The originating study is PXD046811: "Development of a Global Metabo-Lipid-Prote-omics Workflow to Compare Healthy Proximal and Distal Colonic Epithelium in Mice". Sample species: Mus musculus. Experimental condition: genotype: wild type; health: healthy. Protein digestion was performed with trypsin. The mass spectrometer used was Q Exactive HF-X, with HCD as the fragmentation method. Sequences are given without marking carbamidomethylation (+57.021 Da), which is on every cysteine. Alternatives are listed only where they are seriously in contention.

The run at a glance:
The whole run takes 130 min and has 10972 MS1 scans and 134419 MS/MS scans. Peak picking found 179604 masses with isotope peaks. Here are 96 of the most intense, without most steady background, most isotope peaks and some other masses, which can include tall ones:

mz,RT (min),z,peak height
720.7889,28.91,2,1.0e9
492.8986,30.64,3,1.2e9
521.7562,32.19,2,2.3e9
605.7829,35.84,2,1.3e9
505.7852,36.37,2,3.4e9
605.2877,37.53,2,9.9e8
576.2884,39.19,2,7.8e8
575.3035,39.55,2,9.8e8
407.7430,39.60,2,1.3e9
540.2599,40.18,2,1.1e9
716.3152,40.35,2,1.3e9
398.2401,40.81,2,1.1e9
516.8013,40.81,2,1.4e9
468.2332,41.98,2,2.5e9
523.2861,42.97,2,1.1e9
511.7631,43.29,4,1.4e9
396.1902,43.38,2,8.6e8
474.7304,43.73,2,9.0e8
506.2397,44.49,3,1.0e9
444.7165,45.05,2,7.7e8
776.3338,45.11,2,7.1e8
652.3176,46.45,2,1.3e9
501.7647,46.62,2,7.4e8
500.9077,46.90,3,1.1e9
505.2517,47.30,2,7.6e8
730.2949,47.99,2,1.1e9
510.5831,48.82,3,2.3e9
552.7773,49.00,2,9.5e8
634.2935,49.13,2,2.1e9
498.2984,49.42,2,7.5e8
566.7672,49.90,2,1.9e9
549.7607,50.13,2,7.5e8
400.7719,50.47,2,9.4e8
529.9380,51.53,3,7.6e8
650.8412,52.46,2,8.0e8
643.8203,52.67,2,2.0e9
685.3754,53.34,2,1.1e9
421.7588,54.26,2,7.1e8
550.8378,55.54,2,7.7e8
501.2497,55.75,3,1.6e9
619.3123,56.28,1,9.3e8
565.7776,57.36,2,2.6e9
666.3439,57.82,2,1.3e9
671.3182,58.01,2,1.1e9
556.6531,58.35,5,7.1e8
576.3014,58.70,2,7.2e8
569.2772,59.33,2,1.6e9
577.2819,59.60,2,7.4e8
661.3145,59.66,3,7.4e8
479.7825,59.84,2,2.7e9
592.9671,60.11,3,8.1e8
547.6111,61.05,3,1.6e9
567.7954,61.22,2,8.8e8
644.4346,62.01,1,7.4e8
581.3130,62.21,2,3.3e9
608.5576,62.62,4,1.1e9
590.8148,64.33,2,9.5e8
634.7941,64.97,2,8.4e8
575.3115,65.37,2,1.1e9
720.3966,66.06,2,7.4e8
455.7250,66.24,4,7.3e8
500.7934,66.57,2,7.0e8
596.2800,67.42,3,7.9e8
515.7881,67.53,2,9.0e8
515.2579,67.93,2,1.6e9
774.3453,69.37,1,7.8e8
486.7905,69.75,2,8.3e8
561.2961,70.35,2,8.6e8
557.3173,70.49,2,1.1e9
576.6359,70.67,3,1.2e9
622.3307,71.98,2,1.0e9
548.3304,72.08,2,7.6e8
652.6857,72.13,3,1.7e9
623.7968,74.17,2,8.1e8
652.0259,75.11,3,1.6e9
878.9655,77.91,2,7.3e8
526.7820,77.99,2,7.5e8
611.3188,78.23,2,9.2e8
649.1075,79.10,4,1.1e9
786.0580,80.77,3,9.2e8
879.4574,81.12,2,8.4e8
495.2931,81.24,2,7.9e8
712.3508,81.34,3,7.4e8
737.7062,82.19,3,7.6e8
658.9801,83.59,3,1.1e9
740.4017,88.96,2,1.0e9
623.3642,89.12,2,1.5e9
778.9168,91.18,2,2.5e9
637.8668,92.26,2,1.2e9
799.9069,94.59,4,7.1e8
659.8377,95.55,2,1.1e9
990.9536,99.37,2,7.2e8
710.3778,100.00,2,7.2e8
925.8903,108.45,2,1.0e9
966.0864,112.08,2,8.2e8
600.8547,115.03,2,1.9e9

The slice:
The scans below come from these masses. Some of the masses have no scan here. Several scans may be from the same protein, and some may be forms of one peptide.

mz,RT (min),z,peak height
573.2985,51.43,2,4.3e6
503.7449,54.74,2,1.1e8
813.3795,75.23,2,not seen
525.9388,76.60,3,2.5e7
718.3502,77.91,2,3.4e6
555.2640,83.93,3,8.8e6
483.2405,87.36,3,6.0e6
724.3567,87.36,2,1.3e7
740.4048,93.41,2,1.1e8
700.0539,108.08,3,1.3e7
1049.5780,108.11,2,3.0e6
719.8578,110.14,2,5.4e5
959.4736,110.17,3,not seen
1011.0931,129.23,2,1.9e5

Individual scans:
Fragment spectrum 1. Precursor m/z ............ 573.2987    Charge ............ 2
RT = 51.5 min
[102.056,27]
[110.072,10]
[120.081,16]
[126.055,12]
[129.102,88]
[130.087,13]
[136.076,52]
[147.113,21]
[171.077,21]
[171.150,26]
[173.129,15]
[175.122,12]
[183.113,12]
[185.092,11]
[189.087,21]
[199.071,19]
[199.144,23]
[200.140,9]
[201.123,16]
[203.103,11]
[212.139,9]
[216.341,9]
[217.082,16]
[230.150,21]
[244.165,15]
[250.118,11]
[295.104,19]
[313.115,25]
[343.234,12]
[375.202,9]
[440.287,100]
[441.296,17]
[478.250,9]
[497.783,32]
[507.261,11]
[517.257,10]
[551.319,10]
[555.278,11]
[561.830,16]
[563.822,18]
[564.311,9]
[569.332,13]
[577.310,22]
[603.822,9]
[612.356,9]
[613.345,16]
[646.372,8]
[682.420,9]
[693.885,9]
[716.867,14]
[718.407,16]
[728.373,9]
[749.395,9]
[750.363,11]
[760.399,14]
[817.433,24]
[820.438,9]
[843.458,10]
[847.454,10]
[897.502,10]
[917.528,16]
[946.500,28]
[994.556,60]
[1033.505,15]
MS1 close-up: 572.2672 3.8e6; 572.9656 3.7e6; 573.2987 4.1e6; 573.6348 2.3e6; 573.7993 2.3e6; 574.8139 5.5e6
Peaks accounted for: y1 +K = 147.11 | y2 +P = 244.17 | y3 +V = 343.23 | y9 = 897.50 | y1-H2O = 129.10 | y1-NH3 = 130.09 | y6-NH3 = 551.32 | b2-CH4SO = 185.09
ID: TM(ox)LTDPGAVPK
Assignment confidence: 90%

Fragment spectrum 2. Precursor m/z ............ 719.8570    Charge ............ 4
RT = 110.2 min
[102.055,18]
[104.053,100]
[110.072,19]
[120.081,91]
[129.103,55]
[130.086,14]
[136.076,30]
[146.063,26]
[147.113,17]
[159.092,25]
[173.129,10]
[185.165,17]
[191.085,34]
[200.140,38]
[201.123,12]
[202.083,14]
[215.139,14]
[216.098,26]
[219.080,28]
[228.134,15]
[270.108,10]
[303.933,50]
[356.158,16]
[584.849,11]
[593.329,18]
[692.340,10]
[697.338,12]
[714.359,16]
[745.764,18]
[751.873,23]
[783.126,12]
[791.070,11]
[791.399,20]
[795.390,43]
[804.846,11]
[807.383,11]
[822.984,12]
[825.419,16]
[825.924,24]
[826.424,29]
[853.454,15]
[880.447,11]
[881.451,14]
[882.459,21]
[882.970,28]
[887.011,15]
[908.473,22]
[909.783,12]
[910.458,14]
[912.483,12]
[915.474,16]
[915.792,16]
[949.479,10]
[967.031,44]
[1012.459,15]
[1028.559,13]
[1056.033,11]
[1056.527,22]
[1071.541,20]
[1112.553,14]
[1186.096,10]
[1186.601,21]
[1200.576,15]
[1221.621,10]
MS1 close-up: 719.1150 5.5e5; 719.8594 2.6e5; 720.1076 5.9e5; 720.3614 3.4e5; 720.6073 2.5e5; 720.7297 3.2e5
Peaks accounted for: y1 +K = 147.11 | y5 = 593.33 | y7 +SD = 795.39 | y8 +L = 908.47 | y9 +Y = 1071.54 | y10 +E = 1200.58 | y16++ = 949.48 | y18++ +VN = 1056.03 | y19++ +I = 1112.55 | y20++ +F = 1186.10 | y20+++ = 791.07 | y21++ +A = 1221.62 | y24+++ +SNT = 915.47 | b2 +MS = 219.08 | y1-H2O = 129.10 | y1-NH3 = 130.09 | a2 = 191.09 | Imm-E = 102.06 | Imm-M = 104.05 | Imm-H = 110.07 | Imm-F = 120.08 | Imm-Y = 136.08 | y20+++ isotope = 791.40 | y18++ isotope = 1056.53 | y20++ isotope = 1186.60
ID: MSNTAFIVNHFADKVEYLSDGFLEK selected as M+1
Assignment confidence: 95%

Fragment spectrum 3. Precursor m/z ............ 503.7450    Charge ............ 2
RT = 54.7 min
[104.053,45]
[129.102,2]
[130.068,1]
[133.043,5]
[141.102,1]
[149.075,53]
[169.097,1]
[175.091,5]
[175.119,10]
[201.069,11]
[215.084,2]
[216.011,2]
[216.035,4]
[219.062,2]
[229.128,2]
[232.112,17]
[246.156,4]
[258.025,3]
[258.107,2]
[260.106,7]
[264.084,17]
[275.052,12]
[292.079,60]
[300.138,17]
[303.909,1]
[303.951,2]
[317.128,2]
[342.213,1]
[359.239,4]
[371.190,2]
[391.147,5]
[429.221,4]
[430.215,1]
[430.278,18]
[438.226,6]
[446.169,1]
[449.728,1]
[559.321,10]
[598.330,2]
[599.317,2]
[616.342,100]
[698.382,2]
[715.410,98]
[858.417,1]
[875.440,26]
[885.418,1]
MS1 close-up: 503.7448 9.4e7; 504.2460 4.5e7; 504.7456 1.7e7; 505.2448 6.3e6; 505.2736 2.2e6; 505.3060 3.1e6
Peaks accounted for: y1 +R = 175.12 | y2 +A = 246.16 | y3 +L = 359.24 | y4 +A = 430.28 | y5 +E = 559.32 | y6 +G = 616.34 | y7 +V = 715.41 | y8 +C = 875.44 | y8++ = 438.23 | b2 +MC = 292.08 | b3 +V = 391.15 | y2-NH3 = 229.13 | y3-NH3 = 342.21 | y6-H2O = 598.33 | y6-NH3 = 599.32 | y7-NH3 = 698.38 | y8-NH3 = 858.42 | y8-H2O++ = 429.22 | a2 = 264.08 | internal CV-CO = 232.11 | internal GEA = 258.11 | internal CV = 260.11 | internal CVG = 317.13 | internal GEAL = 371.19 | internal CVGE = 446.17 | Imm-M = 104.05 | Imm-C(cam) = 133.04
ID: MCVGEALAR
Assignment confidence: 99%

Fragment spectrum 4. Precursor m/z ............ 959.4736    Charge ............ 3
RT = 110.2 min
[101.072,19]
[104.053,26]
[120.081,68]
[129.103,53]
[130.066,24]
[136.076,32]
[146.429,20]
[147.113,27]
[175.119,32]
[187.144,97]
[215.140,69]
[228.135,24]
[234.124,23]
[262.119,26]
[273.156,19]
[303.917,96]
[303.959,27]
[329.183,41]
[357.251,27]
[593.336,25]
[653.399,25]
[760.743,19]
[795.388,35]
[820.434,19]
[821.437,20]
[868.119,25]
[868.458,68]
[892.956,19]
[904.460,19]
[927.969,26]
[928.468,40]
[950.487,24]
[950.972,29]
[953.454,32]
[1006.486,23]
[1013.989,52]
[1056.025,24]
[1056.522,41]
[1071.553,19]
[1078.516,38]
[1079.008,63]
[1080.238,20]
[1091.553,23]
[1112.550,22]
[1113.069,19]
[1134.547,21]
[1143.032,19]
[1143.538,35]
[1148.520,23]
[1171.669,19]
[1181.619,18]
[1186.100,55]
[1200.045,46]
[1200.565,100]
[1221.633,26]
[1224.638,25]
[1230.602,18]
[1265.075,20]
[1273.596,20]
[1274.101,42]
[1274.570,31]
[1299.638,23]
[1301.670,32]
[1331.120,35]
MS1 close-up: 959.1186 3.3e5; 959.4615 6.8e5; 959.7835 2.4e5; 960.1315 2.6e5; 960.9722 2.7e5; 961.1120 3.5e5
Peaks accounted for: y1 +K = 147.11 | y5 = 593.34 | y7 +SD = 795.39 | y9 +YL = 1071.55 | y10 +E = 1200.57 | y11 +V = 1299.64 | y17++ = 1006.49 | y18++ +V = 1056.03 | y19++ +I = 1112.55 | y20++ +F = 1186.10 | y21++ +A = 1221.63 | y1-H2O = 129.10 | y2-NH3++ = 130.07 | precursor-NH3+++ = 953.45 | Imm-M = 104.05 | Imm-F = 120.08 | Imm-Y = 136.08 | y18++ isotope = 1056.52
ID: MSNTAFIVNHFADKVEYLSDGFLEK selected as M+1
Assignment confidence: 90%

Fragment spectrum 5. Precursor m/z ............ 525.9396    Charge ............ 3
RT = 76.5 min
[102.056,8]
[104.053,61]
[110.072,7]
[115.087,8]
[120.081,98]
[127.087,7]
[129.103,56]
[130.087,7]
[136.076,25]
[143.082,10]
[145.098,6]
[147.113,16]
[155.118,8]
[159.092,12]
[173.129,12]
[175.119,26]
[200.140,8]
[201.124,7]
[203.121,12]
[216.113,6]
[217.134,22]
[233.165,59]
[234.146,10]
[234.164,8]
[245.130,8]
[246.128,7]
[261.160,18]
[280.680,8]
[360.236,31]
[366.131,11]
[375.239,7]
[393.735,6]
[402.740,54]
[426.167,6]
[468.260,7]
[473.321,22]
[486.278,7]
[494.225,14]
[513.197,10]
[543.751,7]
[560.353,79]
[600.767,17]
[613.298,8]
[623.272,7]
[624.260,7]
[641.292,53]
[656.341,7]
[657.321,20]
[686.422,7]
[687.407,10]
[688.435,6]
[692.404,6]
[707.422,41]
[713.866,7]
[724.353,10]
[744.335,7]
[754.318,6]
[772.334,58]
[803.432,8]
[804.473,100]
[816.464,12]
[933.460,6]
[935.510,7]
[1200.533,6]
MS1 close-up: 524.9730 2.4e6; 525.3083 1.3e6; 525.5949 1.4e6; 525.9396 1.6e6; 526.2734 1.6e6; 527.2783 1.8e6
Peaks accounted for: y1 +R = 175.12 | y3 +GK = 360.24 | y4 +I = 473.32 | y5 +S = 560.35 | y5++ = 280.68 | y6 +F = 707.42 | y7 +P = 804.47 | y7++ = 402.74 | y8 +M = 935.51 | y8++ = 468.26 | y12++ = 724.35 | b4 = 494.23 | b5 +F = 641.29 | b6 +M = 772.33 | y7-H2O++ = 393.74 | b6-H2O = 754.32 | a5 = 613.30 | a6 = 744.34 | internal SI-CO = 173.13 | internal SI = 201.12 | internal PF-CO = 217.13 | internal PF = 245.13 | internal SDY = 366.13 | internal DYF = 426.17 | internal SDYF = 513.20 | Imm-M = 104.05 | Imm-F = 120.08 | Imm-Y = 136.08
ID: KSDYFMPFSIGKR
Assignment confidence: 99%

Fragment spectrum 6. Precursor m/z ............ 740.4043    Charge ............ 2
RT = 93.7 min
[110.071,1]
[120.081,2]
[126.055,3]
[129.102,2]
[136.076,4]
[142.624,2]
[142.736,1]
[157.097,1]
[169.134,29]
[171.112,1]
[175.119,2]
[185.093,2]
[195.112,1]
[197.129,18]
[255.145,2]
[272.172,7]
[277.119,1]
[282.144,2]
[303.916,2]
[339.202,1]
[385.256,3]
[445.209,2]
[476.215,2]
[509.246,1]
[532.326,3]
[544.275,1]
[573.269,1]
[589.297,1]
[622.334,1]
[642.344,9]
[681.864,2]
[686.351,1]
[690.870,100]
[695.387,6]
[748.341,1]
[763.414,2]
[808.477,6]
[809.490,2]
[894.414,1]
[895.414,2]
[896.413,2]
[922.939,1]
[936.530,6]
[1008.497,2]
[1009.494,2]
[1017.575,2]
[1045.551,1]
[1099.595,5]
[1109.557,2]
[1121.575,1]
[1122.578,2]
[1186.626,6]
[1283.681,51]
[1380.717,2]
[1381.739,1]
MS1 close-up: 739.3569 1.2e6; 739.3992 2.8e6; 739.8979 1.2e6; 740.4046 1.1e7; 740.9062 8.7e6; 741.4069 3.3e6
Peaks accounted for: y1 +R = 175.12 | y2 +P = 272.17 | y3 +I = 385.26 | y4 +F = 532.33 | y5 +Y = 695.39 | y6 +L = 808.48 | y7 +Q = 936.53 | y8 +Y = 1099.60 | y9 +S = 1186.63 | y10 +P = 1283.68 | y10++ = 642.34 | y11++ +P = 690.87 | b2 +VP = 197.13 | b5 +PSY = 544.28 | y2-NH3 = 255.15 | y11-H2O++ = 681.86 | a2 = 169.13 | internal PS-CO = 157.10 | internal PS = 185.09 | internal PP = 195.11 | internal PPS = 282.14 | internal PPSY = 445.21 | internal PSYQ = 476.22 | internal PPSYQ = 573.27 | internal PSYQL = 589.30 | internal PPSYQL = 686.35 | Imm-F = 120.08 | Imm-Y = 136.08
ID: VPPSYQLYFIPR
Assignment confidence: 99%

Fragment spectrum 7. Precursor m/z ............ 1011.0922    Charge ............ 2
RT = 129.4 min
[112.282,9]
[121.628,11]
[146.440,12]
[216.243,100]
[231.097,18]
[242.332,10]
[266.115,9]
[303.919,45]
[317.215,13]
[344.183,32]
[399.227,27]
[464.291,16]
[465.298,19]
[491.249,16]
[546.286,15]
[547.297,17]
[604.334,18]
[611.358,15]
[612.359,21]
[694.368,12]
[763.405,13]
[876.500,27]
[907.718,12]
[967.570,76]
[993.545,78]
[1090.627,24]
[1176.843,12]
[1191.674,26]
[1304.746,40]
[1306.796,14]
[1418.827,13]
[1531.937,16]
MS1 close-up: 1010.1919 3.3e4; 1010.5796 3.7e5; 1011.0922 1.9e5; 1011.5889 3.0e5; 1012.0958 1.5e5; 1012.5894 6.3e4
Peaks accounted for: y6 = 763.41 | y7 +L = 876.50 | y9 +TI = 1090.63 | y10 +T = 1191.67 | y11 +L = 1304.75 | b2 +TE = 231.10 | b3 +L = 344.18 | b4 +F = 491.25 | b5 +L = 604.33
ID: TELFLILTTILQNFNLK
Assignment confidence: 99%

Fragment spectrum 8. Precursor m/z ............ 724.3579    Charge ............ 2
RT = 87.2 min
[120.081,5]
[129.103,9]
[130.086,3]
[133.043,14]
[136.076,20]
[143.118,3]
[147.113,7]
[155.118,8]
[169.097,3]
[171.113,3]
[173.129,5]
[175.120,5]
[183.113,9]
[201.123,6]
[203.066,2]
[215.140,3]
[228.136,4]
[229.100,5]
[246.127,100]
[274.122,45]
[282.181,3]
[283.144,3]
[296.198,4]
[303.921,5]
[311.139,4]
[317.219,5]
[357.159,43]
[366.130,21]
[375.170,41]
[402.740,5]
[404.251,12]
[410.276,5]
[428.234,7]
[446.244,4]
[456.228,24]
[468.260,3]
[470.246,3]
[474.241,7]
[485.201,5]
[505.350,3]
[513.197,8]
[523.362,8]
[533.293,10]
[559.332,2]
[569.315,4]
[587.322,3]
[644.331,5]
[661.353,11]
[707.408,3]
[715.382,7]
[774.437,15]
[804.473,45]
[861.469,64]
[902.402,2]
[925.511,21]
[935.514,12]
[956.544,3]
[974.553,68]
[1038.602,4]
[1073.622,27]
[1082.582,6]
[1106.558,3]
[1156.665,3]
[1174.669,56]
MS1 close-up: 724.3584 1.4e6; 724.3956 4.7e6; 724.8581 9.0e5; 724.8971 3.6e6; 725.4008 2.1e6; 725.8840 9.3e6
Compared with scan 5, the neutral mass is about 128.10 Da lighter. Shared peaks include that scan's y1, y7, y7++, y8 and y8++. Moved by the same mass: scan 5's b4 to 366.13 (b3 here), b5 to 513.20 (b4 here).
Peaks accounted for: y1 +R = 175.12 | y7 = 804.47 | y7++ = 402.74 | y8 +M = 935.51 | y8++ = 468.26 | y9 +F = 1082.58 | b2 +SD = 203.07 | b3 +Y = 366.13 | b4 +F = 513.20 | a4 = 485.20 | Imm-F = 120.08 | Imm-Y = 136.08
ID: SDYFMPFSIGKR
Assignment confidence: 99%
Probable second peptide in the scan: CLTVLSLQESGLK [z=2] - y1 = 147.11 | b2 = 274.12 | y3 = 317.22 | b3 = 375.17 | y4 = 404.25 | b4 = 474.24 | y5 = 533.29 | b5 = 587.32 | y6 = 661.35 | y7 = 774.44 | y8 = 861.47 | y9 = 974.55 | y10 = 1073.62 | y11 = 1174.67

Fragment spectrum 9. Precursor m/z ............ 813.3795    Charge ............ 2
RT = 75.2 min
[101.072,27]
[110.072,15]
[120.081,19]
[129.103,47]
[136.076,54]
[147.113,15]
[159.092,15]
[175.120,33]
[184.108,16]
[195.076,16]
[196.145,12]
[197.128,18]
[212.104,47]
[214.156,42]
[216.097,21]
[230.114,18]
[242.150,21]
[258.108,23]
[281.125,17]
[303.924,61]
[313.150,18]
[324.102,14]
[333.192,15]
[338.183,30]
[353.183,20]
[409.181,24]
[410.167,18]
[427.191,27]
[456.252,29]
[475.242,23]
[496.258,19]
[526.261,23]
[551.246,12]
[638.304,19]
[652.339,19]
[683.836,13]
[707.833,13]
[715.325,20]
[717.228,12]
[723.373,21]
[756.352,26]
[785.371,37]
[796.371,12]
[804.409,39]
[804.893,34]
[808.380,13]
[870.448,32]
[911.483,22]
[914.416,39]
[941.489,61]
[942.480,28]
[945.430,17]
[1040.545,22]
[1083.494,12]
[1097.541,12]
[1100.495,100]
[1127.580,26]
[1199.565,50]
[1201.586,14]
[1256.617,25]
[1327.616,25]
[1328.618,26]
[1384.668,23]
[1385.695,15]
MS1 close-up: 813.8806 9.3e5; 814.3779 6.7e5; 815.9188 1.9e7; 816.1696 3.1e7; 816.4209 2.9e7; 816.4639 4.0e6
Peaks accounted for: y1 +R = 175.12 | y2 +Y = 338.18 | y3 +H = 475.24 | y4 +Y = 638.30 | y5 +F = 785.37 | y6 +E = 914.42 | y7 +W = 1100.50 | y8 +V = 1199.57 | y9 +Q = 1327.62 | y10++ +S = 707.83 | y11++ +P = 756.35 | b2 +NP = 212.10 | b4 +SQ = 427.19 | b5 +V = 526.26 | b2-NH3 = 195.08 | b3-H2O = 281.13 | b4-H2O = 409.18 | b4-NH3 = 410.17 | a2 = 184.11 | internal SQ = 216.10 | internal PSQ = 313.15 | Imm-Q = 101.07 | Imm-H = 110.07 | Imm-F = 120.08 | Imm-Y = 136.08 | Imm-W = 159.09 | y9 isotope = 1328.62
ID: NPSQVWEFYHYR
Assignment confidence: 99%

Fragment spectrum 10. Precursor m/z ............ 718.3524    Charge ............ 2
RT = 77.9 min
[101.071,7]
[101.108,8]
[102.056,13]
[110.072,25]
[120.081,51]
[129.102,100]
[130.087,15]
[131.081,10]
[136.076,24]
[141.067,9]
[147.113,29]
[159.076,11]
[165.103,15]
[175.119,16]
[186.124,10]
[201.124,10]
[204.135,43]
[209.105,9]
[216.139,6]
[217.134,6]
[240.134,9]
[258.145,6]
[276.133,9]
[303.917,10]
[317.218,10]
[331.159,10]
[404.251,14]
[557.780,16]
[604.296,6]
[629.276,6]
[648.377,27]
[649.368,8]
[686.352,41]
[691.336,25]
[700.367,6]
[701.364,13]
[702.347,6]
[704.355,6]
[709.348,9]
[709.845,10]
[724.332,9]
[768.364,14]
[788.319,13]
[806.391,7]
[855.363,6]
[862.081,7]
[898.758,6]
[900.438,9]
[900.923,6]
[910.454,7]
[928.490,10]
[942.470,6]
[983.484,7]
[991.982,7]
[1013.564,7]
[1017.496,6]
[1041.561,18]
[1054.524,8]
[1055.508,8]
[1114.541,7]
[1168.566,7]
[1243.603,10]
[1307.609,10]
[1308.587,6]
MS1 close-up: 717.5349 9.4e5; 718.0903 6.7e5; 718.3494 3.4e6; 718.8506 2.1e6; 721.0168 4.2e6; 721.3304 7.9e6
Peaks accounted for: y1 +K = 147.11 | y2 +G = 204.14 | y3 +I = 317.22 | y4 +S = 404.25 | y6 +PF = 648.38 | y8 +FM(ox) = 942.47 | y11 +SDY = 1307.61 | b3 +KSD = 331.16 | b6 +YFM(ox) = 788.32 | y1-H2O = 129.10 | y1-NH3 = 130.09 | y2-H2O = 186.12 | y11-CH4SO = 1243.60 | b6-CH4SO = 724.33 | b10-CH4SO = 1168.57 | a1 = 101.11 | precursor-CH4SO++ = 686.35 | precursor-H2O++ = 709.35 | precursor-NH3++ = 709.85 | internal SIG-H2O = 240.13 | internal SIG = 258.15 | Imm-F = 120.08 | Imm-Y = 136.08
ID: KSDYFM(ox)PFSIGK
Assignment confidence: 99%

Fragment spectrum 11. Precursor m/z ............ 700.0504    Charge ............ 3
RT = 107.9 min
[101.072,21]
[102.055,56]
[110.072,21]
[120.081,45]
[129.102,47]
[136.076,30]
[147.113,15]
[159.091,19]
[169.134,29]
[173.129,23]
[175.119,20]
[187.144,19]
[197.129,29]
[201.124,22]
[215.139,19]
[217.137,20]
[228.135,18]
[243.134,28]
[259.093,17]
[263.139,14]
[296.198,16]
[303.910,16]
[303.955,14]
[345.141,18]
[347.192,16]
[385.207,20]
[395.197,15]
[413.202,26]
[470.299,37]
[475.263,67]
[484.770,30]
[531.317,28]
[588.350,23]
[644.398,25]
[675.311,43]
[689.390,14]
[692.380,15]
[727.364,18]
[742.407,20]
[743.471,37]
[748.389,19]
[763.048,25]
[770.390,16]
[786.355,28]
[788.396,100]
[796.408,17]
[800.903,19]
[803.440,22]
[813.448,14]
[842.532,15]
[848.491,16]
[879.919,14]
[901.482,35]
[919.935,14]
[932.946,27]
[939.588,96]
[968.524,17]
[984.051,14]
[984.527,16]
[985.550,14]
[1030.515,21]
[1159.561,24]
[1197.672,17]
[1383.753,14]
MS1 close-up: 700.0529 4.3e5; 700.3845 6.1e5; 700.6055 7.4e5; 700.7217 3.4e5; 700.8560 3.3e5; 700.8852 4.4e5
Peaks accounted for: y1 +K = 147.11 | y3 +AE = 347.19 | y5 +AL = 531.32 | y6 +L = 644.40 | y7 +V = 743.47 | y8 +V = 842.53 | y9 +P = 939.59 | y9++ = 470.30 | y11 +EE = 1197.67 | b6 = 675.31 | b7 +L = 788.40 | b8 +L = 901.48 | b9 +E = 1030.52 | b10 +E = 1159.56 | y1-H2O = 129.10 | b7-H2O = 770.39 | internal PVV = 296.20 | internal ALAE = 385.21 | Imm-E = 102.06 | Imm-H = 110.07
ID: HPDEPVLLEEPVVLALAEK
Assignment confidence: 99%

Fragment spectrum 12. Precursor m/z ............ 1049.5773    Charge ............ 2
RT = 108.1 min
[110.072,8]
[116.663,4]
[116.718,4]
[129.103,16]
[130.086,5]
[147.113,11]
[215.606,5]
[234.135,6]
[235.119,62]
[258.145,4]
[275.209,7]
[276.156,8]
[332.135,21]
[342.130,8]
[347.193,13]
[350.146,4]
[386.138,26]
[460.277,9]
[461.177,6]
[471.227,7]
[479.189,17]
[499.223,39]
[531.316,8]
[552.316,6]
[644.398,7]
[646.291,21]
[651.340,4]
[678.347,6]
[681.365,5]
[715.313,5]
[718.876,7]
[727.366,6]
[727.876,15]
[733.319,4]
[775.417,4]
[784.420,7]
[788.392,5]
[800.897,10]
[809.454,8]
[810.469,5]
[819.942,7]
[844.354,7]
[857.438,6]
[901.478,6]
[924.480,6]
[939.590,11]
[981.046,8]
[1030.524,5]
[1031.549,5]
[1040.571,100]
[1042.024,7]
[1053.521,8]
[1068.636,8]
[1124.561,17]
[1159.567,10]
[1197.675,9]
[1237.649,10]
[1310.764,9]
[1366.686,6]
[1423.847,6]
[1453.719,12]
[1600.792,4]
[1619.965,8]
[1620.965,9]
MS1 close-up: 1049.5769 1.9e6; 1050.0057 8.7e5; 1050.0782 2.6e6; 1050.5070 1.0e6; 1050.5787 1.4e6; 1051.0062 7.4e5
The same neutral mass as scan 11, in a different charge state and at about the same time. The peaks in common include scan 11's b9, b10, y1, y3, y5, y6, y9 and y11.
Peaks accounted for: y1 +K = 147.11 | y2 +E = 276.16 | y3 +A = 347.19 | y4 +L = 460.28 | y5 +A = 531.32 | y6 +L = 644.40 | y9 +PVV = 939.59 | y10 +E = 1068.64 | y11 +E = 1197.68 | y12 +L = 1310.76 | y13 +L = 1423.85 | y15 +PV = 1619.97 | y18++ +PDE = 981.05 | b2 +HP = 235.12 | b3 +D = 350.15 | b4 +E = 479.19 | b7 +PVL = 788.39 | b8 +L = 901.48 | b9 +E = 1030.52 | b10 +E = 1159.57 | b12++ +PV = 678.35 | b13++ +V = 727.88 | b14++ +L = 784.42 | b15++ +A = 819.94 | y1-H2O = 129.10 | y1-NH3 = 130.09 | y2-H2O = 258.15 | b3-H2O = 332.14 | b4-H2O = 461.18 | b13-H2O++ = 718.88 | b14-H2O++ = 775.42 | precursor-H2O++ = 1040.57 | internal PDE = 342.13 | internal PDEPVL = 651.34 | Imm-H = 110.07 | y15 isotope = 1620.97
ID: HPDEPVLLEEPVVLALAEK
Assignment confidence: 99%

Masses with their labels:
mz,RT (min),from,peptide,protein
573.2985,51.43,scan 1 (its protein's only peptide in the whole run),TM(ox)LTDPGAVPK,Zdhhc7 (rests on one peptide)
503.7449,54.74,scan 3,MCVGEALAR,Cyp2c55
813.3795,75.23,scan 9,NPSQVWEFYHYR,Sirt5
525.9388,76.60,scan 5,KSDYFMPFSIGKR,Cyp2c55
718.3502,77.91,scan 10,KSDYFM(ox)PFSIGK,Cyp2c55
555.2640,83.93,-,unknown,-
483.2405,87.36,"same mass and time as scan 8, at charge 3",SDYFMPFSIGKR,Cyp2c55
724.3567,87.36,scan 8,SDYFMPFSIGKR,Cyp2c55
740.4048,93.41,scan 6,VPPSYQLYFIPR,Cyp2c55
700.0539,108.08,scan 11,HPDEPVLLEEPVVLALAEK,Akr1a1
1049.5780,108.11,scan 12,HPDEPVLLEEPVVLALAEK,Akr1a1
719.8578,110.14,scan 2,MSNTAFIVNHFADKVEYLSDGFLEK selected as M+1,Myo5b
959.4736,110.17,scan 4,MSNTAFIVNHFADKVEYLSDGFLEK selected as M+1,Myo5b
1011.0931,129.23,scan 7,TELFLILTTILQNFNLK,Cyp2c55

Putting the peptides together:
- Scans 3, 5, 6, 7, 8 and 10: 6 peptides of Cytochrome P450 2C55 (Cyp2c55, Q9D816). These scans cover residues 421-459 and 479-490 of its 490 residues.